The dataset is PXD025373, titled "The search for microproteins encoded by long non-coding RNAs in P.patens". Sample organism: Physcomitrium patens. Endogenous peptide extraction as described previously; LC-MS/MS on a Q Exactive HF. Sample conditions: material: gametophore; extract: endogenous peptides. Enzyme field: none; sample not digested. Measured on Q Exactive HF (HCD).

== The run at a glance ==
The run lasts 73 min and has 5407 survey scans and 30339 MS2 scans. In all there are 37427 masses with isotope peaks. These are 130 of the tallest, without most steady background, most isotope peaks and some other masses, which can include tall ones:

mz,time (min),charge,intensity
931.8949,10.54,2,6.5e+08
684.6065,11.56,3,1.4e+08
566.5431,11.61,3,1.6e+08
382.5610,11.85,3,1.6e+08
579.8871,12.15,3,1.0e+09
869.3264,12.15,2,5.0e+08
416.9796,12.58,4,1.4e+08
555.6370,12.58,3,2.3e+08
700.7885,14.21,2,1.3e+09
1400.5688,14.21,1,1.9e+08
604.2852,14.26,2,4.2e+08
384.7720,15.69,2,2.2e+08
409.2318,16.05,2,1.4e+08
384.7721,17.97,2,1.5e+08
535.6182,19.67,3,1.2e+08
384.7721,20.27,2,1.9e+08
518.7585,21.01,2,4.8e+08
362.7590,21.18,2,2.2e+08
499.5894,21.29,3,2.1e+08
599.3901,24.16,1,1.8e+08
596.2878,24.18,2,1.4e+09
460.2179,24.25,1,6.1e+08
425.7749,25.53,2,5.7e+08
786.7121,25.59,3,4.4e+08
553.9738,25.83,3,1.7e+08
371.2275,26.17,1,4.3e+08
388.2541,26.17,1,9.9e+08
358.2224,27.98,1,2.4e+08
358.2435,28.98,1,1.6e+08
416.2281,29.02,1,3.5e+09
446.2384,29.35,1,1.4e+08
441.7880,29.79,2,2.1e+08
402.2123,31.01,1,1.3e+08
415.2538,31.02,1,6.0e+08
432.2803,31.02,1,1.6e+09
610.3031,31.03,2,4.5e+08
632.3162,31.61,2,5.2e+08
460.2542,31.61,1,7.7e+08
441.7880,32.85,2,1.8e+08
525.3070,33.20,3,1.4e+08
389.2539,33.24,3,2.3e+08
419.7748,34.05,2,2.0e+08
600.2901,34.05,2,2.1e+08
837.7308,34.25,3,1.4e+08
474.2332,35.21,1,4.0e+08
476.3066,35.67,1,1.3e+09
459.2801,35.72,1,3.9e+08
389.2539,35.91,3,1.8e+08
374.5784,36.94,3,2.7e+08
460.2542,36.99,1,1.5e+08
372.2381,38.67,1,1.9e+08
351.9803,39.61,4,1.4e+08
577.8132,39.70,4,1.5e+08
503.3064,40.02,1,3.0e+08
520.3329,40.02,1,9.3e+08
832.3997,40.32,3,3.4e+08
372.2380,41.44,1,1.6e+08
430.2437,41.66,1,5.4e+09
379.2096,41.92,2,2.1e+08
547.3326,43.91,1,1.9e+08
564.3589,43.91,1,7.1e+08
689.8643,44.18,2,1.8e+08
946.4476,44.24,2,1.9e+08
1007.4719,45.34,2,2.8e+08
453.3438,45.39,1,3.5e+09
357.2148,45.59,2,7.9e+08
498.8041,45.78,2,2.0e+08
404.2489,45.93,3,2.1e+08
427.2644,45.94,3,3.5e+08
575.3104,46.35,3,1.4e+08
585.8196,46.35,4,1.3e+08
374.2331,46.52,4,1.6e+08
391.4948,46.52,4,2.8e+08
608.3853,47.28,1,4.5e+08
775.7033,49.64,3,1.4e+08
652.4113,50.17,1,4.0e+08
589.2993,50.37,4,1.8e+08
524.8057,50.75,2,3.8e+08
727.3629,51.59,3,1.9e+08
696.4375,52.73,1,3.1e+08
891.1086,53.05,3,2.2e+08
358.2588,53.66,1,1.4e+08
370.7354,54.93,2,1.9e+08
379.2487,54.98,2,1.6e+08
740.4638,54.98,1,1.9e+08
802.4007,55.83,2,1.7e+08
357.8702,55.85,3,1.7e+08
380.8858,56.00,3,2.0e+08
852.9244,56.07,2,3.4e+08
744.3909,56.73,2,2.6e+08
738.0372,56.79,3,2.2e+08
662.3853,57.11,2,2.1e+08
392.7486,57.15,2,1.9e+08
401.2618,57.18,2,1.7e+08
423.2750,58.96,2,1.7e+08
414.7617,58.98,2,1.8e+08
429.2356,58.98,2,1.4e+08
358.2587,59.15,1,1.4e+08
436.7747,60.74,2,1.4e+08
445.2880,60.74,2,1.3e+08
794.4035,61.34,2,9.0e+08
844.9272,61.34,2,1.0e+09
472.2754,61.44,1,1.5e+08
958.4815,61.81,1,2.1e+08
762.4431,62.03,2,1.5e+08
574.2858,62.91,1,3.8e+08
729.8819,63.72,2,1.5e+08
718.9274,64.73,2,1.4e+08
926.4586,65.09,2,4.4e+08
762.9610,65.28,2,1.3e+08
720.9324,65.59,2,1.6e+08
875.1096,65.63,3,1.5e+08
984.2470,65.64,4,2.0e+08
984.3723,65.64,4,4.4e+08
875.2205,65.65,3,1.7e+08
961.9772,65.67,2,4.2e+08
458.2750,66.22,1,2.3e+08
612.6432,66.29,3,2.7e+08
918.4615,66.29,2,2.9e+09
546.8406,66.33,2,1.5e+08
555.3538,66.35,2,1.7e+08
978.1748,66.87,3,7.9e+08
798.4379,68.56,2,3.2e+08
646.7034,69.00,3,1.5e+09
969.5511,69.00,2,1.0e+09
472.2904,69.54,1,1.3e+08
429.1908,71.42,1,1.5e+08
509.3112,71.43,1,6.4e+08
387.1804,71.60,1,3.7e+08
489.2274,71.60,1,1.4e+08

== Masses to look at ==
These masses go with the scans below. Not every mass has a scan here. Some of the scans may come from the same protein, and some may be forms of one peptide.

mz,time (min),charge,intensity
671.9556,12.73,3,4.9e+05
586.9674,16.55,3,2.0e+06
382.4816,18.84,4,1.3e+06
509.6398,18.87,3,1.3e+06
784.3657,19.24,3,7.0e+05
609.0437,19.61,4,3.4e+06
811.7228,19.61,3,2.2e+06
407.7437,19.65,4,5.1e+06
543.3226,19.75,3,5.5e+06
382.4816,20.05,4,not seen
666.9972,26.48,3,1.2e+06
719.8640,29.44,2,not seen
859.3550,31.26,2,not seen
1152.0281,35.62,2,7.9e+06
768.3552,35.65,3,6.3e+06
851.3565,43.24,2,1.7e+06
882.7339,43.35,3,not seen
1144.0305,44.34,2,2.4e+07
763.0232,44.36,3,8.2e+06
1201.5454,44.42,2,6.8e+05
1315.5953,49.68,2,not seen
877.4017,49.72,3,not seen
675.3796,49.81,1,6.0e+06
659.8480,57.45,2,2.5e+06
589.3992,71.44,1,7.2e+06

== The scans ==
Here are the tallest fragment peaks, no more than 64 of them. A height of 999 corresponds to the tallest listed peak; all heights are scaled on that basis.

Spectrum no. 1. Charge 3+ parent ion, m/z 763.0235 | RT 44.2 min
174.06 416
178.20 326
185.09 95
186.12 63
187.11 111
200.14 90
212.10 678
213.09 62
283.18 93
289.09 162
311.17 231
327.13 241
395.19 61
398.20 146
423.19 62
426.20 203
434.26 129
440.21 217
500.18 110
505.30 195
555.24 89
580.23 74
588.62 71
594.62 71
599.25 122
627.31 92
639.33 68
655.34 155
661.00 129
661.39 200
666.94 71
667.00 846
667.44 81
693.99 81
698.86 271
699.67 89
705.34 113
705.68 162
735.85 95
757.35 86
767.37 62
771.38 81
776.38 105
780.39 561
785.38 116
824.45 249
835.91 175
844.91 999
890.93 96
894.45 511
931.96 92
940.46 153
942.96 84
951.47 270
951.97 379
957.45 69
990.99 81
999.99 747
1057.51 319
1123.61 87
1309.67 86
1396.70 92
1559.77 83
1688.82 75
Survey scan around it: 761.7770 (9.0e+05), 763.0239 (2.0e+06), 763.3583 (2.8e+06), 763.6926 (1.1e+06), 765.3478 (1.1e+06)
Top candidate: (+42.01)-MDPNVEYSGEGNKYGVAKSVT
Confidence: near certain
Peak labels: 434.26 y4, 505.30 y5, 661.39 y7, 824.45 y8, 1123.61 y11, 1309.67 y13, 655.34 y13++, 1396.70 y14, 698.86 y14++, 1559.77 y15, 780.39 y15++, 1688.82 y16, 844.91 y16++, 894.45 y17++, 951.47 y18++, 999.99 y19++, 667.00 y19+++, 1057.51 y20++, 705.34 y20+++, 174.06 b1, 289.09 b2, 500.18 b4, 599.25 b5, 771.38 y15-H2O++, 835.91 y16-H2O++, 942.96 y18-NH3++, 990.99 y19-H2O++, 757.35 p-NH3+++, 185.09 internal DP-CO, 187.11 internal SV, 200.14 internal AK, 212.10 internal PN, 213.09 internal DP, 311.17 internal PNV, 327.13 internal DPN, 426.20 internal DPNV, 440.21 internal PNVE, 705.68 y20+++ isotope, 951.97 y18++ isotope

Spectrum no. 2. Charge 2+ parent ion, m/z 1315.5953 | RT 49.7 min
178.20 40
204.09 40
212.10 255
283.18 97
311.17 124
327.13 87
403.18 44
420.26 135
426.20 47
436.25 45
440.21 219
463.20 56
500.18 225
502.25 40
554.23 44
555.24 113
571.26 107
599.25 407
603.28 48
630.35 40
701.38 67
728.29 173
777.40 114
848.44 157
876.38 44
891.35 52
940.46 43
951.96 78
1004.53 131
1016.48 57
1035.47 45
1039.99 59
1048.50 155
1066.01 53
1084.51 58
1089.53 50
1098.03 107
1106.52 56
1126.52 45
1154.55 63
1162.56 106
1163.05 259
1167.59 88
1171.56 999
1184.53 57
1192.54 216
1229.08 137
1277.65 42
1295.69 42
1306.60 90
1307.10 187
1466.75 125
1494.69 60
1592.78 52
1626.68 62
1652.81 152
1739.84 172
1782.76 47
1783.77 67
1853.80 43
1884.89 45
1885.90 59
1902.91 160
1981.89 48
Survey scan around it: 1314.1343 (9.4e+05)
Relative to scan 1, the neutral mass is about 343.13 Da heavier. Recurring here: that scan's b4 and b5. Shifted by that mass: that scan's y4 to 777.40 (y7 here), y5 to 848.44 (y8 here), y7 to 1004.53 (y10 here), y8 to 1167.59 (y11 here), y11 to 1466.75 (y14 here).
Top candidate: (+42.01)-MDPNVEYSGEGNKYGVAKSVTDVE
Confidence: near certain
Peak labels: 463.20 y4, 777.40 y7, 848.44 y8, 1004.53 y10, 1167.59 y11, 1295.69 y12, 1466.75 y14, 1652.81 y16, 1739.84 y17, 1902.91 y18, 951.96 y18++, 1016.48 y19++, 1066.01 y20++, 1171.56 y22++, 1229.08 y23++, 500.18 b4, 599.25 b5, 728.29 b6, 891.35 b7, 1626.68 b14, 1782.76 b16, 1853.80 b17, 1981.89 b18, 1192.54 b22++, 1884.89 y18-H2O, 1885.90 y18-NH3, 1162.56 y22-H2O++, 1163.05 y22-NH3++, 1126.52 b21-NH3++, 571.26 a5, 1306.60 p-H2O++, 1307.10 p-NH3++, 212.10 internal PN, 311.17 internal PNV, 327.13 internal DPN, 403.18 internal SVTD, 426.20 internal DPNV, 440.21 internal PNVE, 603.28 internal PNVEY, 1783.77 b16 isotope

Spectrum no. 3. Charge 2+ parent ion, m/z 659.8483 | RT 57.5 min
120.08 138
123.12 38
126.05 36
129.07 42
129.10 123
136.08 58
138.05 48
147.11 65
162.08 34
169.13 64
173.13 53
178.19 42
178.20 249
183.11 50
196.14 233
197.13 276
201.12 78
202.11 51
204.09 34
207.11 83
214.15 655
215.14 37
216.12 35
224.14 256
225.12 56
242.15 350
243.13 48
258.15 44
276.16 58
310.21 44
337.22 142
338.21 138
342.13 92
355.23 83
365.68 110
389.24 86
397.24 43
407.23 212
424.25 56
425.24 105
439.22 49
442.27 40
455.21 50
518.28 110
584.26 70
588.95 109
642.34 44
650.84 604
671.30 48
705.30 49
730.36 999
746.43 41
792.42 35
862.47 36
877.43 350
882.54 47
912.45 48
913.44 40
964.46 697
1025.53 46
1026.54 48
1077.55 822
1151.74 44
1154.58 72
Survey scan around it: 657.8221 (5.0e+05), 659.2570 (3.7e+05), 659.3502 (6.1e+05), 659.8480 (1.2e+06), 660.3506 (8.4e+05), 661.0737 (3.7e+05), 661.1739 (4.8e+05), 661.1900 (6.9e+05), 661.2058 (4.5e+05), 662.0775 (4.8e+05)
Top candidate: QILSFPDELEK
Confidence: near certain
Peak labels: 147.11 y1, 276.16 y2, 389.24 y3, 518.28 y4, 730.36 y6, 365.68 y6++, 877.43 y7, 439.22 y7++, 964.46 y8, 1077.55 y9, 242.15 b2, 355.23 b3, 442.27 b4, 129.10 y1-H2O, 258.15 y2-H2O, 224.14 b2-H2O, 225.12 b2-NH3, 337.22 b3-H2O, 338.21 b3-NH3, 424.25 b4-H2O, 425.24 b4-NH3, 912.45 b8-H2O, 1025.53 b9-H2O, 1154.58 b10-H2O, 214.15 a2, 650.84 p-H2O++, 173.13 internal LS-CO, 183.11 internal LS-H2O, 201.12 internal LS, 215.14 internal EL-CO, 243.13 internal EL, 342.13 internal PDE, 455.21 internal PDEL, 584.26 internal PDELE, 120.08 immonium F, 1026.54 b9-H2O isotope

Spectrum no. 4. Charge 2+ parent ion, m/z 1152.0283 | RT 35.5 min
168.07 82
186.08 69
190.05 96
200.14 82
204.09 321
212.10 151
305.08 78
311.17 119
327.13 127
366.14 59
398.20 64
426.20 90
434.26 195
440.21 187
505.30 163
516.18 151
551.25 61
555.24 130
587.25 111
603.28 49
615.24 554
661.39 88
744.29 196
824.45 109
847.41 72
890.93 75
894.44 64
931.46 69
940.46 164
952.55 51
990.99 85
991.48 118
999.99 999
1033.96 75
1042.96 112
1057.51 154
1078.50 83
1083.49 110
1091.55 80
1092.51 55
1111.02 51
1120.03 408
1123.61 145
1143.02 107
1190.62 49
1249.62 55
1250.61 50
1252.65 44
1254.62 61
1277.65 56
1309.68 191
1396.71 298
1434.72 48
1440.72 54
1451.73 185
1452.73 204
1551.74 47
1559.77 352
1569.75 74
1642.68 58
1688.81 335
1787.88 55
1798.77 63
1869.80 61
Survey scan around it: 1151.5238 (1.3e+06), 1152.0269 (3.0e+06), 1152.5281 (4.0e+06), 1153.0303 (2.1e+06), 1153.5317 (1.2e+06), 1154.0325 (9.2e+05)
Against scan 1, this peptide measures about 15.99 Da heavier. Shared peaks include that scan's y11, y13, y14, y15, y16, y17++, y19++ and y20++. Shifted by that mass: scan 1's b1 to 190.05, b2 to 305.08, b4 to 516.18, b5 to 615.24.
Top candidate: (+42.01)-M(+15.99)DPNVEYSGEGNKYGVAKSVT
Confidence: near certain
Peak labels: 434.26 y4, 505.30 y5, 661.39 y7, 824.45 y8, 952.55 y9, 1123.61 y11, 1252.65 y12, 1309.68 y13, 1396.71 y14, 1559.77 y15, 1688.81 y16, 1787.88 y17, 894.44 y17++, 999.99 y19++, 1057.51 y20++, 190.05 b1, 305.08 b2, 516.18 b4, 615.24 b5, 744.29 b6, 1642.68 b14, 1798.77 b16, 1869.80 b17, 1042.96 b19++, 1092.51 b20++, 990.99 y19-H2O++, 991.48 y19-NH3++, 551.25 b5-CH4SO, 1033.96 b19-H2O++, 1083.49 b20-H2O++, 587.25 a5, 1120.03 p-CH4SO++, 1143.02 p-H2O++, 200.14 internal AK, 212.10 internal PN, 311.17 internal PNV, 327.13 internal DPN, 426.20 internal DPNV, 440.21 internal PNVE, 603.28 internal PNVEY

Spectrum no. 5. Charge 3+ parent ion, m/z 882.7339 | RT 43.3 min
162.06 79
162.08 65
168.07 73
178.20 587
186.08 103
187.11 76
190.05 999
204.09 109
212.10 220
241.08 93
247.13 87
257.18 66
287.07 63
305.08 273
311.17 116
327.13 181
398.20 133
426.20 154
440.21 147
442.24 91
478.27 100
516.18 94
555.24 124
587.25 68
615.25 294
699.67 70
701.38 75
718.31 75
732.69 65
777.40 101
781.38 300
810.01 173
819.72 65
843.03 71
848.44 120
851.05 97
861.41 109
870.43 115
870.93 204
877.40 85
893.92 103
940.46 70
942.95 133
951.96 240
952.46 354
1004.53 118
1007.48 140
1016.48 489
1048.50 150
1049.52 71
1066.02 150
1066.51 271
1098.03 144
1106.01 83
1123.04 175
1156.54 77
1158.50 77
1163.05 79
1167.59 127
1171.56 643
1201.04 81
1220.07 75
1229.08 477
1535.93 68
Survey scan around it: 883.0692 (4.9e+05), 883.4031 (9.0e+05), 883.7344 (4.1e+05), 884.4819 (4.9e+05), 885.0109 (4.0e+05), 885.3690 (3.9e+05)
Compared with scan 2, the neutral mass is about 16.00 Da heavier. The peaks in common include that scan's y8, y10, y11, y18++, y19++, y20++, y22++ and y23++. Moved by the same mass: that scan's b4 to 516.18, b5 to 615.25.
Top candidate: (+42.01)-M(+15.99)DPNVEYSGEGNKYGVAKSVTDVE
Confidence: near certain
Peak labels: 247.13 y2, 777.40 y7, 848.44 y8, 1004.53 y10, 1167.59 y11, 870.43 y17++, 951.96 y18++, 1016.48 y19++, 1066.02 y20++, 1123.04 y21++, 1171.56 y22++, 781.38 y22+++, 1229.08 y23++, 819.72 y23+++, 190.05 b1, 305.08 b2, 516.18 b4, 615.25 b5, 942.95 y18-H2O++, 1007.48 y19-H2O++, 1163.05 y22-NH3++, 1220.07 y23-H2O++, 241.08 b2-CH4SO, 287.07 b2-H2O, 162.06 a1, 587.25 a5, 861.41 p-CH4SO+++, 187.11 internal SV, 212.10 internal PN, 311.17 internal PNV, 327.13 internal DPN, 426.20 internal DPNV, 440.21 internal PNVE, 870.93 y17++ isotope, 952.46 y18++ isotope, 1066.51 y20++ isotope

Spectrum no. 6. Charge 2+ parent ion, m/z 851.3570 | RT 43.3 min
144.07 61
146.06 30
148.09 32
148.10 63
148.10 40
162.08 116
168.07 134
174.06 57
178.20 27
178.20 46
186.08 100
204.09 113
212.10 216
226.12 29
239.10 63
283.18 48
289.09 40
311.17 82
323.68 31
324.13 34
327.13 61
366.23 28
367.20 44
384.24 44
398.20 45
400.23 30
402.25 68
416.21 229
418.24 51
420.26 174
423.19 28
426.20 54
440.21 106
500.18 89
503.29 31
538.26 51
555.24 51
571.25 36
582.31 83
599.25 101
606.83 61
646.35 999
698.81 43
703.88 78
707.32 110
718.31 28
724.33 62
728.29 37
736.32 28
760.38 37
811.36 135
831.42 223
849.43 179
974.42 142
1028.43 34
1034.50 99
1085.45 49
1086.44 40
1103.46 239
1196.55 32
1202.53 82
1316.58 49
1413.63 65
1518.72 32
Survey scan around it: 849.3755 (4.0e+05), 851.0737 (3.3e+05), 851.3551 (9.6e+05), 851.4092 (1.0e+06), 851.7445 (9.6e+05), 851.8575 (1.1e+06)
Relative to scan 1, the neutral mass is about 585.35 Da lighter. Shared peaks include that scan's b1, b2, b4 and b5. Shifted by that mass: scan 1's y8 to 239.10 (y2 here), y11 to 538.26 (y5 here), y13 to 724.33 (y7 here), y14 to 811.36 (y8 here), y15 to 974.42 (y9 here).
Top candidate: (+42.01)-MDPNVEYSGEGNKYG
Confidence: near certain
Peak labels: 239.10 y2, 367.20 y3, 538.26 y5, 724.33 y7, 811.36 y8, 974.42 y9, 1103.46 y10, 1202.53 y11, 1316.58 y12, 1413.63 y13, 707.32 y13++, 174.06 b1, 289.09 b2, 500.18 b4, 599.25 b5, 728.29 b6, 1085.45 y10-H2O, 1086.44 y10-NH3, 698.81 y13-NH3++, 146.06 a1, 571.25 a5, 311.17 internal PNV, 327.13 internal DPN, 426.20 internal DPNV, 440.21 internal PNVE

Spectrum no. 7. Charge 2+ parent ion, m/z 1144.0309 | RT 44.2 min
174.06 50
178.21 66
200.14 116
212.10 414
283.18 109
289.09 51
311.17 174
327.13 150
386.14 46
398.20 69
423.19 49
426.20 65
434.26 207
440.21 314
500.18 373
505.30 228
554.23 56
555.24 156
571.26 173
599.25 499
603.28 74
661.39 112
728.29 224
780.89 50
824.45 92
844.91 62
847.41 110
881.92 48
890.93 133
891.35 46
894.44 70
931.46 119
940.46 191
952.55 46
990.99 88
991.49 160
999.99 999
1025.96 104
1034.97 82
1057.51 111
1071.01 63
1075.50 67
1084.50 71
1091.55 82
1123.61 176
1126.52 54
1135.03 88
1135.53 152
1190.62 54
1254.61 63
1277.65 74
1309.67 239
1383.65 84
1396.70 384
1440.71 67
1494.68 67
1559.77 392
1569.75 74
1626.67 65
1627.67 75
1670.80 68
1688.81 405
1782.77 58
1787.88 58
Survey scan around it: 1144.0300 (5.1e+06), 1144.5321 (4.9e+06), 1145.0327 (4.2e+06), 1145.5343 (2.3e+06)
The same neutral mass as scan 1, at another charge and at about the same time. Shared peaks include that scan's y13, y14, y15, y16, y16++, y17++, y19++ and y20++.
Top candidate: (+42.01)-MDPNVEYSGEGNKYGVAKSVT
Confidence: near certain
Peak labels: 434.26 y4, 505.30 y5, 661.39 y7, 824.45 y8, 952.55 y9, 1123.61 y11, 1309.67 y13, 1396.70 y14, 1559.77 y15, 1688.81 y16, 844.91 y16++, 1787.88 y17, 894.44 y17++, 999.99 y19++, 1057.51 y20++, 174.06 b1, 289.09 b2, 386.14 b3, 500.18 b4, 599.25 b5, 728.29 b6, 891.35 b7, 1626.67 b14, 1782.77 b16, 1034.97 b19++, 1084.50 b20++, 1670.80 y16-H2O, 990.99 y19-H2O++, 991.49 y19-NH3++, 1025.96 b19-H2O++, 1075.50 b20-H2O++, 571.26 a5, 1135.03 p-H2O++, 1135.53 p-NH3++, 200.14 internal AK, 212.10 internal PN, 311.17 internal PNV, 327.13 internal DPN, 426.20 internal DPNV, 440.21 internal PNVE, 603.28 internal PNVEY, 1627.67 b14 isotope

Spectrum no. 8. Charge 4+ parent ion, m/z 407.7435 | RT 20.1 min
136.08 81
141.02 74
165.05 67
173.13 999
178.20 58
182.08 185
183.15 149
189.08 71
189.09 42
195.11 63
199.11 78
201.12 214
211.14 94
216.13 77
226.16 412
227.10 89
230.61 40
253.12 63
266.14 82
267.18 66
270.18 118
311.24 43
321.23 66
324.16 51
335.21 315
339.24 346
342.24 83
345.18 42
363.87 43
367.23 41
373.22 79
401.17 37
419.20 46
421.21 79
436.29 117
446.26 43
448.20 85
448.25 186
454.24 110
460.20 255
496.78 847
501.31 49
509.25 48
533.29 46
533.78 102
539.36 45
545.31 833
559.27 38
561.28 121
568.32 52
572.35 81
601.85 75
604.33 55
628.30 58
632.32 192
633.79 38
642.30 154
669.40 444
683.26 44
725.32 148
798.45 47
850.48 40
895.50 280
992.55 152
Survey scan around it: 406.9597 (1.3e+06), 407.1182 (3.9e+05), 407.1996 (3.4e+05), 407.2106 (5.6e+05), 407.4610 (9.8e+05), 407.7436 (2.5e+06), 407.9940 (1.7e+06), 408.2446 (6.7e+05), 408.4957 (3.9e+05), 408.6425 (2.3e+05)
Top candidate: TVPKIPPPEPAKPRT
Confidence: near certain
Peak labels: 373.22 y3, 501.31 y4, 572.35 y5, 669.40 y6, 335.21 y6++, 798.45 y7, 895.50 y8, 448.25 y8++, 992.55 y9, 496.78 y9++, 545.31 y10++, 363.87 y10+++, 601.85 y11++, 201.12 b2, 539.36 b5, 270.18 b5++, 367.23 b7++, 173.13 a2, 183.15 internal IP-CO, 195.11 internal PP, 199.11 internal PE-CO, 211.14 internal IP, 226.16 internal PK, 227.10 internal PE, 324.16 internal PPE, 339.24 internal PKI, 421.21 internal PPPE, 436.29 internal PKIP

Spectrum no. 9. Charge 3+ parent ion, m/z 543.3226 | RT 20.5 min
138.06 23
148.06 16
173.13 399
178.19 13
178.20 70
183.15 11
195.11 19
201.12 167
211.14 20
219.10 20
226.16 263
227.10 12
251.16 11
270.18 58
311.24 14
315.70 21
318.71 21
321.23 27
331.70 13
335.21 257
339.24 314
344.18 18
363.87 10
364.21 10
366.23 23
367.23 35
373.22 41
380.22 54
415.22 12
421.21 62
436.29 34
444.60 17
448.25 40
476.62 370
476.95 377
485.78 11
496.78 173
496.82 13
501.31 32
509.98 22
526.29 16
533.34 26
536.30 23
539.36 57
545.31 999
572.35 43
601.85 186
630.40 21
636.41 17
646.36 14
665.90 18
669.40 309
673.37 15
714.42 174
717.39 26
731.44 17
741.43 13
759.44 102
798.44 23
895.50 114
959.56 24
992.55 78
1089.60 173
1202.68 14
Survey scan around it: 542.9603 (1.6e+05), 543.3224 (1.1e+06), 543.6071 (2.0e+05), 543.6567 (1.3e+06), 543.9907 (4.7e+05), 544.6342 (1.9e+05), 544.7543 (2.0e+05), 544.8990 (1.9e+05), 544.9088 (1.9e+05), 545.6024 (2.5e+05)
Same neutral mass as scan 8, in a different charge state and at about the same time. Shared peaks include that scan's y6++, y7, y8, y8++, y9, y9++, y10++ and y11++.
Top candidate: TVPKIPPPEPAKPRT
Confidence: near certain
Peak labels: 373.22 y3, 501.31 y4, 251.16 y4++, 572.35 y5, 669.40 y6, 335.21 y6++, 798.44 y7, 895.50 y8, 448.25 y8++, 992.55 y9, 496.78 y9++, 1089.60 y10, 545.31 y10++, 1202.68 y11, 601.85 y11++, 665.90 y12++, 714.42 y13++, 476.62 y13+++, 201.12 b2, 539.36 b5, 270.18 b5++, 636.41 b6, 318.71 b6++, 367.23 b7++, 959.56 b9, 536.30 y10-H2O++, 173.13 a2, 183.15 internal IP-CO, 195.11 internal PP, 211.14 internal IP, 226.16 internal PK, 227.10 internal PE, 339.24 internal PKI, 421.21 internal PPPE, 436.29 internal PKIP, 533.34 internal PKIPP, 630.40 internal PKIPPP, 476.95 y13+++ isotope

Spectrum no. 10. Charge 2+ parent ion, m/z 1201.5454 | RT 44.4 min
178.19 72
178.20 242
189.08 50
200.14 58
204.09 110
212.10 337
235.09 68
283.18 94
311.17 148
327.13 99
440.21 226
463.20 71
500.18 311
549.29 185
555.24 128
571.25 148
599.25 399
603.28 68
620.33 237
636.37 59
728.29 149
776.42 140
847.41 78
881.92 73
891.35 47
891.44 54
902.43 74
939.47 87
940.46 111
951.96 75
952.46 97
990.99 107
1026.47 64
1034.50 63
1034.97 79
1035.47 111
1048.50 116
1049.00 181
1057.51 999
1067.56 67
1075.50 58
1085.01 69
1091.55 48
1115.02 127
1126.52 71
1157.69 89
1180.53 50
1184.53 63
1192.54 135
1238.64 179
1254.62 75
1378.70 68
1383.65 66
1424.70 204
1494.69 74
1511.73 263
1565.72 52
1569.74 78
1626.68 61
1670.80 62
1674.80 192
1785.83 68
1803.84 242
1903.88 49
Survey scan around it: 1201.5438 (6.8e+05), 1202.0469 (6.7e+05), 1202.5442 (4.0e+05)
Relative to scan 1, this peptide measures about 115.03 Da heavier. Shared peaks include scan 1's b4 and b5. Moved by the same mass: that scan's y4 to 549.29 (y5 here), y5 to 620.33 (y6 here), y7 to 776.42 (y8 here), y8 to 939.47 (y9 here), y11 to 1238.64 (y12 here).
Top candidate: (+42.01)-MDPNVEYSGEGNKYGVAKSVTD
Confidence: near certain
Peak labels: 235.09 y2, 549.29 y5, 620.33 y6, 776.42 y8, 939.47 y9, 1238.64 y12, 1424.70 y14, 1511.73 y15, 1674.80 y16, 1803.84 y17, 902.43 y17++, 951.96 y18++, 1057.51 y20++, 1115.02 y21++, 500.18 b4, 599.25 b5, 728.29 b6, 891.35 b7, 1626.68 b14, 1034.97 b19++, 1785.83 y17-H2O, 1048.50 y20-H2O++, 1049.00 y20-NH3++, 1075.50 b20-H2O++, 1126.52 b21-NH3++, 571.25 a5, 1192.54 p-H2O++, 200.14 internal AK, 212.10 internal PN, 311.17 internal PNV, 327.13 internal DPN, 440.21 internal PNVE, 603.28 internal PNVEY, 952.46 y18++ isotope, 1035.47 b19++ isotope

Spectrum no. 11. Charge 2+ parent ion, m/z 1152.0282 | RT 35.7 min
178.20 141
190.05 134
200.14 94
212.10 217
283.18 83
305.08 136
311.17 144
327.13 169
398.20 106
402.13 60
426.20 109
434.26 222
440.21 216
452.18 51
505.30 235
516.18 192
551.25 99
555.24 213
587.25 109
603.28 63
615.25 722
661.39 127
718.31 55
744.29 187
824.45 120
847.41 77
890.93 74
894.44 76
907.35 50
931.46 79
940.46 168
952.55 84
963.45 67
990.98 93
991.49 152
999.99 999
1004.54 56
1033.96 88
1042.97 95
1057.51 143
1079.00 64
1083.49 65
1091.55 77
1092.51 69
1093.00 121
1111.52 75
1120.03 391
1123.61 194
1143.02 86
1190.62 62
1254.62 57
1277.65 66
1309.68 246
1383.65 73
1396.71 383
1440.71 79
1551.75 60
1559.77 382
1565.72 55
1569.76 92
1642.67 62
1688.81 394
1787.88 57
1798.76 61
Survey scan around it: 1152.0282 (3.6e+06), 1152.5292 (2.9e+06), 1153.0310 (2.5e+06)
The same precursor as scan 4 and at about the same time. Recurring here: scan 4's y13, y14, y15, y16, y17, y17++, y19++ and y20++.
Top candidate: (+42.01)-M(+15.99)DPNVEYSGEGNKYGVAKSVT
Confidence: near certain
Peak labels: 434.26 y4, 505.30 y5, 661.39 y7, 824.45 y8, 952.55 y9, 1123.61 y11, 1309.68 y13, 1396.71 y14, 1559.77 y15, 1688.81 y16, 1787.88 y17, 894.44 y17++, 999.99 y19++, 1057.51 y20++, 190.05 b1, 305.08 b2, 402.13 b3, 516.18 b4, 615.25 b5, 744.29 b6, 907.35 b7, 1642.67 b14, 1798.76 b16, 1042.97 b19++, 990.98 y19-H2O++, 991.49 y19-NH3++, 452.18 b4-CH4SO, 551.25 b5-CH4SO, 1033.96 b19-H2O++, 1083.49 b20-H2O++, 587.25 a5, 1120.03 p-CH4SO++, 1143.02 p-H2O++, 200.14 internal AK, 212.10 internal PN, 311.17 internal PNV, 327.13 internal DPN, 426.20 internal DPNV, 440.21 internal PNVE, 603.28 internal PNVEY

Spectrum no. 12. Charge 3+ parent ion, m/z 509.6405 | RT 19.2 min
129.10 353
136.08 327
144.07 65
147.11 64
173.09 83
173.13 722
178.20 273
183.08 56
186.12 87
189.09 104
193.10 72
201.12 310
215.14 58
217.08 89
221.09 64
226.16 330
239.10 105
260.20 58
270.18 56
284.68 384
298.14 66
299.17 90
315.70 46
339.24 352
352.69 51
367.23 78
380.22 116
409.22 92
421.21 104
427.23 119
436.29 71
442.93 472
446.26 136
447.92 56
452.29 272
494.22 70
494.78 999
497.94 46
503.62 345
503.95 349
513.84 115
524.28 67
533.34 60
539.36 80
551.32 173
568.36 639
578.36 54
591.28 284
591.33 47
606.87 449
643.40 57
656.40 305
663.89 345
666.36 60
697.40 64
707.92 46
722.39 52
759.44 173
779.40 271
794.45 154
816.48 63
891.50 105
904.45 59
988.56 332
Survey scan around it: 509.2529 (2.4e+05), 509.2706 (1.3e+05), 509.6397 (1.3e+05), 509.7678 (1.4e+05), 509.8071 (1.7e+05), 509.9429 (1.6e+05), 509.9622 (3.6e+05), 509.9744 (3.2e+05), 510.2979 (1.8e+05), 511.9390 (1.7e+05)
Compared with scan 8, this peptide measures about 101.05 Da lighter. The peaks in common include scan 8's b2, b5, b5++ and b7++. Shifted by that mass, divided by the ion's charge: that scan's y6 to 568.36 (y5 here), y6++ to 284.68 (y5++ here), y7 to 697.40 (y6 here), y8 to 794.45 (y7 here), y9 to 891.50 (y8 here).
Top candidate: TVPKIPPPEPAKPR
Confidence: near certain
Peak labels: 568.36 y5, 284.68 y5++, 697.40 y6, 794.45 y7, 891.50 y8, 446.26 y8++, 988.56 y9, 494.78 y9++, 551.32 y10++, 663.89 y12++, 442.93 y12+++, 201.12 b2, 539.36 b5, 270.18 b5++, 367.23 b7++, 173.13 a2, 226.16 internal PK, 298.14 internal EPA, 339.24 internal PKI, 421.21 internal PPPE, 436.29 internal PKIP, 533.34 internal PKIPP

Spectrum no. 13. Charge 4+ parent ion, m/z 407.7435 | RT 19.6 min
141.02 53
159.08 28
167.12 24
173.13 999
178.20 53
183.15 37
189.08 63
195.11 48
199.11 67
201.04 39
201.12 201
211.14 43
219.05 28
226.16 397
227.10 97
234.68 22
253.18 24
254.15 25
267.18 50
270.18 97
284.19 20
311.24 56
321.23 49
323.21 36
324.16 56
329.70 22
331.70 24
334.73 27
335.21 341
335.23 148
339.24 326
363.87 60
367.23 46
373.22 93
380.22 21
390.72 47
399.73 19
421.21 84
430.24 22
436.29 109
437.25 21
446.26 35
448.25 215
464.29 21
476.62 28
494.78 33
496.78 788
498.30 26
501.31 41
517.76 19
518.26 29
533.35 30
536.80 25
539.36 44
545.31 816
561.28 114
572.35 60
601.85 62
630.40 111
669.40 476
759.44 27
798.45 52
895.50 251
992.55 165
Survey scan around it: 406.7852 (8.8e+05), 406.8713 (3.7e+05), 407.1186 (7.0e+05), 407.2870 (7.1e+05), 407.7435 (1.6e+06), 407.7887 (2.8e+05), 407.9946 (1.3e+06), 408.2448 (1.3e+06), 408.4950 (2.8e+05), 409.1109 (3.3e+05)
The same precursor as scan 8 and at about the same time. The peaks in common include scan 8's y7, y8, y8++, y9, y9++, y10++, y10+++ and y11++.
Top candidate: TVPKIPPPEPAKPRT
Confidence: near certain
Peak labels: 373.22 y3, 501.31 y4, 572.35 y5, 669.40 y6, 335.21 y6++, 798.45 y7, 399.73 y7++, 895.50 y8, 448.25 y8++, 992.55 y9, 496.78 y9++, 545.31 y10++, 363.87 y10+++, 601.85 y11++, 476.62 y13+++, 201.12 b2, 539.36 b5, 270.18 b5++, 367.23 b7++, 390.72 y7-H2O++, 536.80 y10-NH3++, 173.13 a2, 167.12 internal PP-CO, 183.15 internal IP-CO, 195.11 internal PP, 199.11 internal PE-CO, 211.14 internal IP, 226.16 internal PK, 227.10 internal PE, 324.16 internal PPE, 339.24 internal PKI, 421.21 internal PPPE, 436.29 internal PKIP, 518.26 internal PPPEP, 533.35 internal PKIPP

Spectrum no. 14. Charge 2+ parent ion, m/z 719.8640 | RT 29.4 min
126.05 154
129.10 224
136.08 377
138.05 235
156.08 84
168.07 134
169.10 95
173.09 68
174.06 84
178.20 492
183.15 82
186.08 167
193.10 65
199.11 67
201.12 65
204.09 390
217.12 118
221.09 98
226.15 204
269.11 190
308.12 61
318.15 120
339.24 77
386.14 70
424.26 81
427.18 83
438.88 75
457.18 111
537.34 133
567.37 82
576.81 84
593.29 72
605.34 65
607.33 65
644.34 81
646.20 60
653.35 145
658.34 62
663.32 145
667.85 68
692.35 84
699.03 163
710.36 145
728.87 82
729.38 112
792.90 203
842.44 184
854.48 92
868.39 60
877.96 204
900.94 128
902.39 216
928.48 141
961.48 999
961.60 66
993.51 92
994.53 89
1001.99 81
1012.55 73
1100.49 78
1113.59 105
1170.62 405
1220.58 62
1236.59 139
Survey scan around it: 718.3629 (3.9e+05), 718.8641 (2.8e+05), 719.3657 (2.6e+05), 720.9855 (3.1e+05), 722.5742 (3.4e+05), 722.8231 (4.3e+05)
Top candidate: LPKPTPGYGTTGYS
Confidence: near certain
Peak labels: 269.11 y2, 427.18 y4, 902.39 y9, 1100.49 y11, 663.32 y13++, 339.24 b3, 537.34 b5, 854.48 b8, 1012.55 b10, 1113.59 b11, 1170.62 b12, 308.12 y3-H2O, 994.53 b10-H2O, 576.81 b12-H2O++, 658.34 b13-H2O++, 183.15 a2, 424.26 internal PKPT, 136.08 immonium Y

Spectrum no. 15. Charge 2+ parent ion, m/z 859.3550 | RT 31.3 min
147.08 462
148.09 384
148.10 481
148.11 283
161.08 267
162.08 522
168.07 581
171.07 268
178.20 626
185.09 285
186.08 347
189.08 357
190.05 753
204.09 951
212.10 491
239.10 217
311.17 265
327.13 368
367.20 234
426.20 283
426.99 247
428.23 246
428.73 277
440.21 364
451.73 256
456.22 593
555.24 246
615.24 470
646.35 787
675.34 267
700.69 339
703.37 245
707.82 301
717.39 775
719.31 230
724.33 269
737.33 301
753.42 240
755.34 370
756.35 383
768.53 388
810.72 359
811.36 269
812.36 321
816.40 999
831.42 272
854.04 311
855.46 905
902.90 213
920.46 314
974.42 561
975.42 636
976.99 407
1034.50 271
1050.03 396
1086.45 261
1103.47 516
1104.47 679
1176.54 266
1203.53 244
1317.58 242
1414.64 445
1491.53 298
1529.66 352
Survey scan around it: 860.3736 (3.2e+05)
Compared with scan 6, this peptide measures about 16.00 Da heavier. The peaks in common include scan 6's y2, y3, y7, y8, y9 and y10. Shifted by that mass: that scan's b1 to 190.05, b5 to 615.24.
Top candidate: (+42.01)-M(+15.99)DPNVEYSGEGNKYG
Confidence: very likely
Peak labels: 239.10 y2, 367.20 y3, 724.33 y7, 811.36 y8, 974.42 y9, 1103.47 y10, 190.05 b1, 615.24 b5, 975.42 y9 isotope, 1104.47 y10 isotope

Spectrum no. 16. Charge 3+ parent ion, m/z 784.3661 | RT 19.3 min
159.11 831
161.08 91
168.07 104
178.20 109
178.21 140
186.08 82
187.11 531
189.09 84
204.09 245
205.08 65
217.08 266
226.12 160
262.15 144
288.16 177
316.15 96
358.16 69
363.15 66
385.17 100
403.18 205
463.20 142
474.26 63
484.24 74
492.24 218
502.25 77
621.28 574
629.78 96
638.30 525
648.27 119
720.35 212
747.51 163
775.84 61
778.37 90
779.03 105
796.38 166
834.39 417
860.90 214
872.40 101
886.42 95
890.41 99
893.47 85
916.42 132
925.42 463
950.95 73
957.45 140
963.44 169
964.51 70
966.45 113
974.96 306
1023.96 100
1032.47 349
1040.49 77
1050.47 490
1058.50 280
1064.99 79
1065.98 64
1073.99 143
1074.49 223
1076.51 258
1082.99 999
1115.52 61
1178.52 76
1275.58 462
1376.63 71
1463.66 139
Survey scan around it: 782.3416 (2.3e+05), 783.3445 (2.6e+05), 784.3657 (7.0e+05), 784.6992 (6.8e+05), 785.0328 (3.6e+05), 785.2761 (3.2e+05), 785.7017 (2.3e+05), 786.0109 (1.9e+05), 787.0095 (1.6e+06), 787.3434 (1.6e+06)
Top candidate: SVTDVEEKSTPQSENVETESR
Confidence: near certain
Peak labels: 262.15 y2, 492.24 y4, 621.28 y5, 720.35 y6, 834.39 y7, 963.44 y8, 1050.47 y9, 1178.52 y10, 1275.58 y11, 638.30 y11++, 1376.63 y12, 1463.66 y13, 796.38 y14++, 860.90 y15++, 925.42 y16++, 974.96 y17++, 1032.47 y18++, 1082.99 y19++, 187.11 b2, 288.16 b3, 403.18 b4, 502.25 b5, 1076.51 b10, 629.78 y11-NH3++, 916.42 y16-H2O++, 966.45 y17-NH3++, 1023.96 y18-NH3++, 1073.99 y19-H2O++, 1074.49 y19-NH3++, 385.17 b4-H2O, 484.24 b5-H2O, 957.45 b9-H2O, 1058.50 b10-H2O, 159.11 a2, 474.26 a5, 778.37 p-H2O+++, 189.09 internal ST, 217.08 internal TD, 226.12 internal PQ, 316.15 internal VTD, 358.16 internal VEE

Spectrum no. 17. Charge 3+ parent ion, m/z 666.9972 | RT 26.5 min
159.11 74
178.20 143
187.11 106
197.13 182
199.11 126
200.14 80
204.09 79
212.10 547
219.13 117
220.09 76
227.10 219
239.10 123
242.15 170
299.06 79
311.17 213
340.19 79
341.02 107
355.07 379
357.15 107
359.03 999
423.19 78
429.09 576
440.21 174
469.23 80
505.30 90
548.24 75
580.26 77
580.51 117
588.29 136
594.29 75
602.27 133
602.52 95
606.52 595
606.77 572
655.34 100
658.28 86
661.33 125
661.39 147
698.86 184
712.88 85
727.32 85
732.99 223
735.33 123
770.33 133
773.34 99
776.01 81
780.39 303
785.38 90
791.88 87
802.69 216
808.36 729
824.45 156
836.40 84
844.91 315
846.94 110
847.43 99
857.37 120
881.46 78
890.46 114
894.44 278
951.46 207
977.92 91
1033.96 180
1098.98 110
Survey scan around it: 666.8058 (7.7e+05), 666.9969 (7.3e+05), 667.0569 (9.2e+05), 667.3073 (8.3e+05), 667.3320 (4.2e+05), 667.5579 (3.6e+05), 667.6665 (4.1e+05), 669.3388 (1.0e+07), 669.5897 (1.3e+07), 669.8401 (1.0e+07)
Relative to scan 7, this peptide measures about 288.08 Da lighter. The peaks in common include scan 7's y5, y7, y8, y16++ and y17++. Shifted by that mass: scan 7's b4 to 212.10 (b2 here), b5 to 311.17 (b3 here), b6 to 440.21 (b4 here).
Top candidate: PNVEYSGEGNKYGVAKSVT
Confidence: near certain
Peak labels: 219.13 y2, 505.30 y5, 661.39 y7, 824.45 y8, 655.34 y13++, 698.86 y14++, 780.39 y15++, 844.91 y16++, 894.44 y17++, 951.46 y18++, 212.10 b2, 311.17 b3, 440.21 b4, 836.40 y16-NH3++, 423.19 b4-NH3, 661.33 p-NH3+++

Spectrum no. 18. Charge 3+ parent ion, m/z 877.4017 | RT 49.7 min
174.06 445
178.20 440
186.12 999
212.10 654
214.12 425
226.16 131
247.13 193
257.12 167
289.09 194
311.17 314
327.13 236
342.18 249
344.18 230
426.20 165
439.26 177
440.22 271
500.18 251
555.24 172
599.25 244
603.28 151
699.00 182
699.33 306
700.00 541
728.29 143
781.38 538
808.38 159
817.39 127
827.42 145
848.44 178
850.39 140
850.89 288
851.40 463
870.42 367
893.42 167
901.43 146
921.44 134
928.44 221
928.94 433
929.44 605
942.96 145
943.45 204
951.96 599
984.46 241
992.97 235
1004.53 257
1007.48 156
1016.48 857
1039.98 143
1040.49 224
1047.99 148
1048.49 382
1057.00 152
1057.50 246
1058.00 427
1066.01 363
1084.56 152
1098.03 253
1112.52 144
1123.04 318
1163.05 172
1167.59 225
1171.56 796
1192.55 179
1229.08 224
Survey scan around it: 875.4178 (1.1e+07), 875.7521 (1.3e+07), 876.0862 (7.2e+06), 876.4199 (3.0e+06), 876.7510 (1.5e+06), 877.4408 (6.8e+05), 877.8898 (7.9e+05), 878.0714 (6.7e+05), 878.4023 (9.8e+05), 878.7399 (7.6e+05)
Same neutral mass as scan 2, in a different charge state and at about the same time. Shared peaks include that scan's y8, y10, y11, y18++, y19++, y20++, y22++ and y23++.
Top candidate: (+42.01)-MDPNVEYSGEGNKYGVAKSVTDVE
Confidence: very likely
Peak labels: 247.13 y2, 848.44 y8, 1004.53 y10, 1167.59 y11, 870.42 y17++, 951.96 y18++, 1016.48 y19++, 1066.01 y20++, 1123.04 y21++, 1171.56 y22++, 781.38 y22+++, 1229.08 y23++, 174.06 b1, 289.09 b2, 500.18 b4, 599.25 b5, 728.29 b6, 1192.55 b22++, 942.96 y18-H2O++, 943.45 y18-NH3++, 1007.48 y19-H2O++, 1057.50 y20-NH3++, 1163.05 y22-NH3++, 311.17 internal PNV, 327.13 internal DPN, 426.20 internal DPNV, 440.22 internal PNVE, 603.28 internal PNVEY, 1058.00 y20-NH3++ isotope

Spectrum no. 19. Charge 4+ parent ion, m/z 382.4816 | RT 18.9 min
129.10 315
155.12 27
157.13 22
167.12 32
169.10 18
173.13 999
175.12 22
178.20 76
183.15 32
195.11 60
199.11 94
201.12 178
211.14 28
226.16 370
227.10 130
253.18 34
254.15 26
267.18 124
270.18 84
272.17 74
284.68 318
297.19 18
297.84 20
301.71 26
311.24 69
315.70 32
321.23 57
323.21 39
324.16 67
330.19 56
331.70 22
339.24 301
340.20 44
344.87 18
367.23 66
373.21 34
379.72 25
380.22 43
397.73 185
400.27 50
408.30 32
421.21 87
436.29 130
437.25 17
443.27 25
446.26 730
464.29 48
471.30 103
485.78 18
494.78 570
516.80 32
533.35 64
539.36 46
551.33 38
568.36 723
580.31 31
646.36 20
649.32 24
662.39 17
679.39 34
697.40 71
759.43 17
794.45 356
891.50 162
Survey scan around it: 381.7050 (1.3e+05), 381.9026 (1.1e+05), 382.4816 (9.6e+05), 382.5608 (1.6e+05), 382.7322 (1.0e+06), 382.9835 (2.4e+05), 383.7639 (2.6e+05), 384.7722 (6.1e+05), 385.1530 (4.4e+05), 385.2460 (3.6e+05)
The same neutral mass as scan 12, in a different charge state and at about the same time. Recurring here: scan 12's y5, y5++, y6, y7, y8, y8++, y9++ and y10++.
Top candidate: TVPKIPPPEPAKPR
Confidence: near certain
Peak labels: 175.12 y1, 272.17 y2, 400.27 y3, 471.30 y4, 568.36 y5, 284.68 y5++, 697.40 y6, 794.45 y7, 397.73 y7++, 891.50 y8, 446.26 y8++, 297.84 y8+++, 494.78 y9++, 330.19 y9+++, 551.33 y10++, 201.12 b2, 539.36 b5, 270.18 b5++, 367.23 b7++, 679.39 y6-H2O, 340.20 y6-H2O++, 437.25 y8-H2O++, 485.78 y9-H2O++, 173.13 a2, 167.12 internal PP-CO, 169.10 internal PA, 183.15 internal IP-CO, 195.11 internal PP, 199.11 internal PE-CO, 211.14 internal IP, 226.16 internal PK, 227.10 internal PE, 297.19 internal PAK, 324.16 internal PPE, 339.24 internal PKI, 421.21 internal PPPE, 436.29 internal PKIP, 533.35 internal PKIPP

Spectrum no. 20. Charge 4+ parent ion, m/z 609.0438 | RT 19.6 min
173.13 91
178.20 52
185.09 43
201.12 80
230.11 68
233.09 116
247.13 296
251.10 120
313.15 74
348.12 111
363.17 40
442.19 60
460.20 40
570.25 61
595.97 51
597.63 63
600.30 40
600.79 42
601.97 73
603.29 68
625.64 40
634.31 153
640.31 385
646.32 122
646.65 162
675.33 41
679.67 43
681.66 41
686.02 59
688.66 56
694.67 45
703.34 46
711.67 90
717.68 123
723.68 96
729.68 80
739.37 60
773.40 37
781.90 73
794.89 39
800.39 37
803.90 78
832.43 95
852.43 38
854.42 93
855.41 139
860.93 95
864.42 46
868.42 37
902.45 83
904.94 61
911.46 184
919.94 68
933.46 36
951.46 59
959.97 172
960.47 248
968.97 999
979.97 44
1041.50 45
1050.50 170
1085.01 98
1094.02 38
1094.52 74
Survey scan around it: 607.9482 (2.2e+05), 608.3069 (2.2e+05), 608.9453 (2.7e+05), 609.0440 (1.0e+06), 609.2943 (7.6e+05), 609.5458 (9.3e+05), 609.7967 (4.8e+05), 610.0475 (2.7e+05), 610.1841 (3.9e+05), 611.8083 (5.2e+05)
Top candidate: AGTTEGAPHKVKAANETGTDYSLD
Confidence: very likely
Peak labels: 247.13 y2, 230.11 b3, 460.20 b5, 781.90 b16++, 832.43 b17++, 860.93 b18++, 911.46 b19++, 968.97 b20++, 646.32 b20+++, 1050.50 b21++, 1094.02 b22++, 729.68 b22+++, 313.15 b4-H2O, 442.19 b5-H2O, 570.25 b7-H2O, 902.45 b19-H2O++, 959.97 b20-H2O++, 960.47 b20-NH3++, 1041.50 b21-H2O++, 1085.01 b22-H2O++, 173.13 internal SL-CO, 201.12 internal SL, 233.09 internal YS-H2O, 251.10 internal YS, 646.65 b20+++ isotope, 1094.52 b22++ isotope

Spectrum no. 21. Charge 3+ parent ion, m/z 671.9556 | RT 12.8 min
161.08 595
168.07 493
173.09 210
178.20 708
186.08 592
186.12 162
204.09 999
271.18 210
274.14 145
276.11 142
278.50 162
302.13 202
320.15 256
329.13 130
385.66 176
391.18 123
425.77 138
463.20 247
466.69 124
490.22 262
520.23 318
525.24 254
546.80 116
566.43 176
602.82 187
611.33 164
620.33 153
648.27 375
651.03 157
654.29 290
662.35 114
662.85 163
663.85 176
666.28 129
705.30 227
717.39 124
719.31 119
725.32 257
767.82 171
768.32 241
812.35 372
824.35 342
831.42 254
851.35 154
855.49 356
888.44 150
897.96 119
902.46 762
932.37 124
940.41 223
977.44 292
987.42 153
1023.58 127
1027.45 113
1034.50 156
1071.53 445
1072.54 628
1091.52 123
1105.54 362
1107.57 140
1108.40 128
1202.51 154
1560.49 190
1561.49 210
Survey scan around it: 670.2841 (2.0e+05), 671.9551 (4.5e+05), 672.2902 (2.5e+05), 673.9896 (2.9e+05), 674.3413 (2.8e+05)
Top candidate: TGHPTGGTDYSGASAEGGHPTG
Confidence: very likely
Peak labels: 274.14 y3, 525.24 y6, 654.29 y7, 725.32 y8, 812.35 y9, 940.41 y11, 1027.45 y12, 824.35 b9, 987.42 b10, 1202.51 b13, 666.28 p-NH3+++

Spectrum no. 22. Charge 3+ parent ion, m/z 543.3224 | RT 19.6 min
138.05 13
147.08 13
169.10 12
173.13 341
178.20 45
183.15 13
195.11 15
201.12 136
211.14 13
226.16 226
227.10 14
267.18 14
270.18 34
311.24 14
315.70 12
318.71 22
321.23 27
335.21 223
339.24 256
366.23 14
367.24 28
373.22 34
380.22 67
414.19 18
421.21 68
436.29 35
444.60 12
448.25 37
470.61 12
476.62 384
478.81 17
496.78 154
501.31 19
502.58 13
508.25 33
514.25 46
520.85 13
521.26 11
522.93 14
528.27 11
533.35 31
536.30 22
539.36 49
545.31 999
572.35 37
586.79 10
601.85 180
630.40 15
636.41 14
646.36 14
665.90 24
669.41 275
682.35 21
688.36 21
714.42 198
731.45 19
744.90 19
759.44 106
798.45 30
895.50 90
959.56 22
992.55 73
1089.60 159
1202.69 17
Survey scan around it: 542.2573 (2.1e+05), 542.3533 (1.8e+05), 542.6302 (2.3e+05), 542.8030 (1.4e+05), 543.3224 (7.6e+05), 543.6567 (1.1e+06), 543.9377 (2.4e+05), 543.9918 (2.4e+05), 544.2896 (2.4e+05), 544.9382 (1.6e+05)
The same neutral mass as scan 8, in a different charge state. Shared peaks include scan 8's y6++, y7, y8, y8++, y9, y9++, y10++ and y11++.
Top candidate: TVPKIPPPEPAKPRT
Confidence: near certain
Peak labels: 373.22 y3, 501.31 y4, 572.35 y5, 669.41 y6, 335.21 y6++, 798.45 y7, 895.50 y8, 448.25 y8++, 992.55 y9, 496.78 y9++, 1089.60 y10, 545.31 y10++, 1202.69 y11, 601.85 y11++, 665.90 y12++, 714.42 y13++, 476.62 y13+++, 201.12 b2, 539.36 b5, 270.18 b5++, 636.41 b6, 318.71 b6++, 367.24 b7++, 959.56 b9, 536.30 y10-H2O++, 173.13 a2, 169.10 internal PA, 183.15 internal IP-CO, 195.11 internal PP, 211.14 internal IP, 226.16 internal PK, 227.10 internal PE, 339.24 internal PKI, 421.21 internal PPPE, 436.29 internal PKIP, 533.35 internal PKIPP, 630.40 internal PKIPPP

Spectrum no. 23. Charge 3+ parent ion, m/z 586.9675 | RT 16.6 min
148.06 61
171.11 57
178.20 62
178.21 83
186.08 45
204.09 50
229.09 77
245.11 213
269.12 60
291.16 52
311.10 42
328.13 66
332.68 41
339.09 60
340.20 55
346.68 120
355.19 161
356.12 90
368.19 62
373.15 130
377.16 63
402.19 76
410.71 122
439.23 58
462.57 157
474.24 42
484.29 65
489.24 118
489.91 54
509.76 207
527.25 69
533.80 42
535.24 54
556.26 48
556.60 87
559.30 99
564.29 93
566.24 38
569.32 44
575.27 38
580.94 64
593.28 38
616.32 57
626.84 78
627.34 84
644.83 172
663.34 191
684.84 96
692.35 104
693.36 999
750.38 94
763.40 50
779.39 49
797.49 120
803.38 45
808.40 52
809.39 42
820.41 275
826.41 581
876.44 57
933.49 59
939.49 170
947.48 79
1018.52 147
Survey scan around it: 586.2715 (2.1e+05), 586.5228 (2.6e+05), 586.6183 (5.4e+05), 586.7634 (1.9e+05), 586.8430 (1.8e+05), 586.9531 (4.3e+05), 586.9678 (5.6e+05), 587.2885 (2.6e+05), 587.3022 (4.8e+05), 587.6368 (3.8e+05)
Top candidate: VAAHANQQIYTRATNT
Confidence: very likely
Peak labels: 663.34 y6, 826.41 y7, 939.49 y8, 171.11 b2, 564.29 b6, 692.35 b7, 346.68 b7++, 820.41 b8, 410.71 b8++, 933.49 b9, 763.40 b14++, 808.40 y7-H2O, 809.39 y7-NH3, 750.38 y13-H2O++, 803.38 b8-NH3, 402.19 b8-NH3++

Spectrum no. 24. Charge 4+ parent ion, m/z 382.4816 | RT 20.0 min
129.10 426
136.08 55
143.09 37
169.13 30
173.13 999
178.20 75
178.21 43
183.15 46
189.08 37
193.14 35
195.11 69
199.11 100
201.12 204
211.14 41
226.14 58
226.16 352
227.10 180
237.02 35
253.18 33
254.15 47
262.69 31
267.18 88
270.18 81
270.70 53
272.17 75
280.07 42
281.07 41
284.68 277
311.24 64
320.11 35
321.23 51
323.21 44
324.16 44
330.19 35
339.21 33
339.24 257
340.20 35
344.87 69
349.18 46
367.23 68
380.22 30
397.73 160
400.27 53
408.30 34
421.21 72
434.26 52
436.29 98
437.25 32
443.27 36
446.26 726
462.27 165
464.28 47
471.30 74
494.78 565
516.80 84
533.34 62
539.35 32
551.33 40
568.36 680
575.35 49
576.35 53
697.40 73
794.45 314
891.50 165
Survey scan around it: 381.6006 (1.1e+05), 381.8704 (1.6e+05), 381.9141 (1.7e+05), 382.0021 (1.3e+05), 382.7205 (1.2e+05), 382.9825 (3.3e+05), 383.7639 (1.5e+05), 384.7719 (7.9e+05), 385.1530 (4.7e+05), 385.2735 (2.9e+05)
Same precursor as scan 19. Shared peaks include scan 19's y6, y7, y7++, y8, y8++, y9++, y9+++ and y10++.
Top candidate: TVPKIPPPEPAKPR
Confidence: near certain
Peak labels: 272.17 y2, 400.27 y3, 471.30 y4, 568.36 y5, 284.68 y5++, 697.40 y6, 794.45 y7, 397.73 y7++, 891.50 y8, 446.26 y8++, 494.78 y9++, 330.19 y9+++, 551.33 y10++, 201.12 b2, 539.35 b5, 270.18 b5++, 367.23 b7++, 340.20 y6-H2O++, 437.25 y8-H2O++, 173.13 a2, 183.15 internal IP-CO, 195.11 internal PP, 199.11 internal PE-CO, 211.14 internal IP, 226.16 internal PK, 227.10 internal PE, 324.16 internal PPE, 339.24 internal PKI, 421.21 internal PPPE, 436.29 internal PKIP, 533.34 internal PKIPP

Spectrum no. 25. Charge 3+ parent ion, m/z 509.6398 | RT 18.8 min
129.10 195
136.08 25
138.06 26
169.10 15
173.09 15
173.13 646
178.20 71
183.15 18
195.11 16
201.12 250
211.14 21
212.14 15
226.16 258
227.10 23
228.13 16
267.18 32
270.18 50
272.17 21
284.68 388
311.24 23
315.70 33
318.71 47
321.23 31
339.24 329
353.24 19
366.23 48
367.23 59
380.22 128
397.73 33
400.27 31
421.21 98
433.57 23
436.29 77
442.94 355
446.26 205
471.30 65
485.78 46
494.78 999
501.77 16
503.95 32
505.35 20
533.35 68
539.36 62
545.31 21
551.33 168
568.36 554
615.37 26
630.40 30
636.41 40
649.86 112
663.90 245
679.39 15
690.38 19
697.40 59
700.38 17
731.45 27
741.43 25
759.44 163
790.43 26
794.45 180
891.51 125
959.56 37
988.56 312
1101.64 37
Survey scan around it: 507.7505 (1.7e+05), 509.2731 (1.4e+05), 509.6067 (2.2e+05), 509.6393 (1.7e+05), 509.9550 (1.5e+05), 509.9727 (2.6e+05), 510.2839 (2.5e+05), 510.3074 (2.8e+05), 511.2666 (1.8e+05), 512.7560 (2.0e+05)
Same neutral mass as scan 19, in a different charge state and at about the same time. The peaks in common include that scan's y5++, y6, y7, y7++, y8, y8++, y9++ and y10++.
Top candidate: TVPKIPPPEPAKPR
Confidence: near certain
Peak labels: 272.17 y2, 400.27 y3, 471.30 y4, 568.36 y5, 284.68 y5++, 697.40 y6, 794.45 y7, 397.73 y7++, 891.51 y8, 446.26 y8++, 988.56 y9, 494.78 y9++, 1101.64 y10, 551.33 y10++, 615.37 y11++, 663.90 y12++, 442.94 y12+++, 201.12 b2, 539.36 b5, 270.18 b5++, 636.41 b6, 318.71 b6++, 367.23 b7++, 959.56 b9, 679.39 y6-H2O, 485.78 y9-H2O++, 173.13 a2, 169.10 internal PA, 183.15 internal IP-CO, 195.11 internal PP, 211.14 internal IP, 226.16 internal PK, 227.10 internal PE, 339.24 internal PKI, 421.21 internal PPPE, 436.29 internal PKIP, 533.35 internal PKIPP, 630.40 internal PKIPPP

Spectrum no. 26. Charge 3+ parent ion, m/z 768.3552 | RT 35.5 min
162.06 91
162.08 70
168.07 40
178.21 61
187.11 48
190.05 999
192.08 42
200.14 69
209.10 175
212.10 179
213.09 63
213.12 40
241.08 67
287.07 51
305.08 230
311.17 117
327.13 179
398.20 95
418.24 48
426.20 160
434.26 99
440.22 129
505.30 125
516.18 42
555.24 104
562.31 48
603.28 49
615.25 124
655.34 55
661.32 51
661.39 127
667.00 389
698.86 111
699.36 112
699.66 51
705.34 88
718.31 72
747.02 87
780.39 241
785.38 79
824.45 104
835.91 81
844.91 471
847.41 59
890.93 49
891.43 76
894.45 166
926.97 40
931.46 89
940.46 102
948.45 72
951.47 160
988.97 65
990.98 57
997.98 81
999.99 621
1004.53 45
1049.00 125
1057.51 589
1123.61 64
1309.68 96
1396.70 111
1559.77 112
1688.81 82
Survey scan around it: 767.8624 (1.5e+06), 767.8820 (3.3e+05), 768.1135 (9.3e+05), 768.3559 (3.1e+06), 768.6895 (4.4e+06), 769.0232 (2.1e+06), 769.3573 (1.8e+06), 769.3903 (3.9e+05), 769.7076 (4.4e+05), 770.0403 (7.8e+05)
The same neutral mass as scan 4, at another charge and at about the same time. Shared peaks include that scan's y11, y13, y14, y15, y16, y17++, y19++ and y20++.
Top candidate: (+42.01)-M(+15.99)DPNVEYSGEGNKYGVAKSVT
Confidence: near certain
Peak labels: 434.26 y4, 505.30 y5, 661.39 y7, 824.45 y8, 1123.61 y11, 562.31 y11++, 1309.68 y13, 655.34 y13++, 1396.70 y14, 698.86 y14++, 1559.77 y15, 780.39 y15++, 1688.81 y16, 844.91 y16++, 894.45 y17++, 951.47 y18++, 999.99 y19++, 667.00 y19+++, 1057.51 y20++, 705.34 y20+++, 190.05 b1, 305.08 b2, 516.18 b4, 615.25 b5, 835.91 y16-H2O++, 990.98 y19-H2O++, 1049.00 y20-NH3++, 241.08 b2-CH4SO, 287.07 b2-H2O, 162.06 a1, 747.02 p-CH4SO+++, 187.11 internal SV, 200.14 internal AK, 212.10 internal PN, 213.09 internal DP, 311.17 internal PNV, 327.13 internal DPN, 426.20 internal DPNV, 440.22 internal PNVE, 603.28 internal PNVEY, 699.36 y14++ isotope

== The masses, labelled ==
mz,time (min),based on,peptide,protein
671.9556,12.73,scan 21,TGHPTGGTDYSGASAEGGHPTG,Uncharacterized protein (A0A2K1JTI2)
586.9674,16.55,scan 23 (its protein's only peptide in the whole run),VAAHANQQIYTRATNT,40S ribosomal protein S25 (A0A2K1J2P5) (rests on one peptide)
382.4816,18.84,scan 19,TVPKIPPPEPAKPR,SHSP domain-containing protein (A9RTI7)
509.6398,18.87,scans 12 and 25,TVPKIPPPEPAKPR,SHSP domain-containing protein (A9RTI7)
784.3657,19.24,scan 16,SVTDVEEKSTPQSENVETESR,Uncharacterized protein (A0A2K1JTI2)
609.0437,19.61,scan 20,AGTTEGAPHKVKAANETGTDYSLD,Uncharacterized protein (A0A2K1JTI2)
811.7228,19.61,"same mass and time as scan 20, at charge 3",AGTTEGAPHKVKAANETGTDYSLD,Uncharacterized protein (A0A2K1JTI2)
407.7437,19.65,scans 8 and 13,TVPKIPPPEPAKPRT,SHSP domain-containing protein (A9RTI7)
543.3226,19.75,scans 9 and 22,TVPKIPPPEPAKPRT,SHSP domain-containing protein (A9RTI7)
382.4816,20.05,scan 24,TVPKIPPPEPAKPR,SHSP domain-containing protein (A9RTI7)
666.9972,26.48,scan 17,PNVEYSGEGNKYGVAKSVT,Uncharacterized protein (A0A2K1JTI2)
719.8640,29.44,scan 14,LPKPTPGYGTTGYS,Uncharacterized protein (A0A2K1JTI2)
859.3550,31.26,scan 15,(+42.01)-M(+15.99)DPNVEYSGEGNKYG,Uncharacterized protein (A0A2K1JTI2)
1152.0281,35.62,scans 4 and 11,(+42.01)-M(+15.99)DPNVEYSGEGNKYGVAKSVT,Uncharacterized protein (A0A2K1JTI2)
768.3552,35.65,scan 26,(+42.01)-M(+15.99)DPNVEYSGEGNKYGVAKSVT,Uncharacterized protein (A0A2K1JTI2)
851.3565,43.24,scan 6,(+42.01)-MDPNVEYSGEGNKYG,Uncharacterized protein (A0A2K1JTI2)
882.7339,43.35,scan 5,(+42.01)-M(+15.99)DPNVEYSGEGNKYGVAKSVTDVE,Uncharacterized protein (A0A2K1JTI2)
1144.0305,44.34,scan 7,(+42.01)-MDPNVEYSGEGNKYGVAKSVT,Uncharacterized protein (A0A2K1JTI2)
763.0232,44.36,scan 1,(+42.01)-MDPNVEYSGEGNKYGVAKSVT,Uncharacterized protein (A0A2K1JTI2)
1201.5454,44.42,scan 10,(+42.01)-MDPNVEYSGEGNKYGVAKSVTD,Uncharacterized protein (A0A2K1JTI2)
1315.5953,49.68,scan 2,(+42.01)-MDPNVEYSGEGNKYGVAKSVTDVE,Uncharacterized protein (A0A2K1JTI2)
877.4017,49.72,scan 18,(+42.01)-MDPNVEYSGEGNKYGVAKSVTDVE,Uncharacterized protein (A0A2K1JTI2)
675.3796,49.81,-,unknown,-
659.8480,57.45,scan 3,QILSFPDELEK,SHSP domain-containing protein (A9RTI7)
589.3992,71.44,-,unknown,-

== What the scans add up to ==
- Scans 1, 2, 4, 5, 6, 7, 10, 11, 14, 15, 16, 17, 18, 20, 21 and 26: 9 peptides of Uncharacterized protein (LOC112289049, A0A2K1JTI2). These scans cover residues 1-39, 92-115, 135-156 and 167-180 of its 197 residues.
- Scans 3, 8, 9, 12, 13, 19, 22, 24 and 25: 3 peptides of SHSP domain-containing protein (LOC112274557, A9RTI7). These scans cover residues 7-17 and 125-139 of its 147 residues.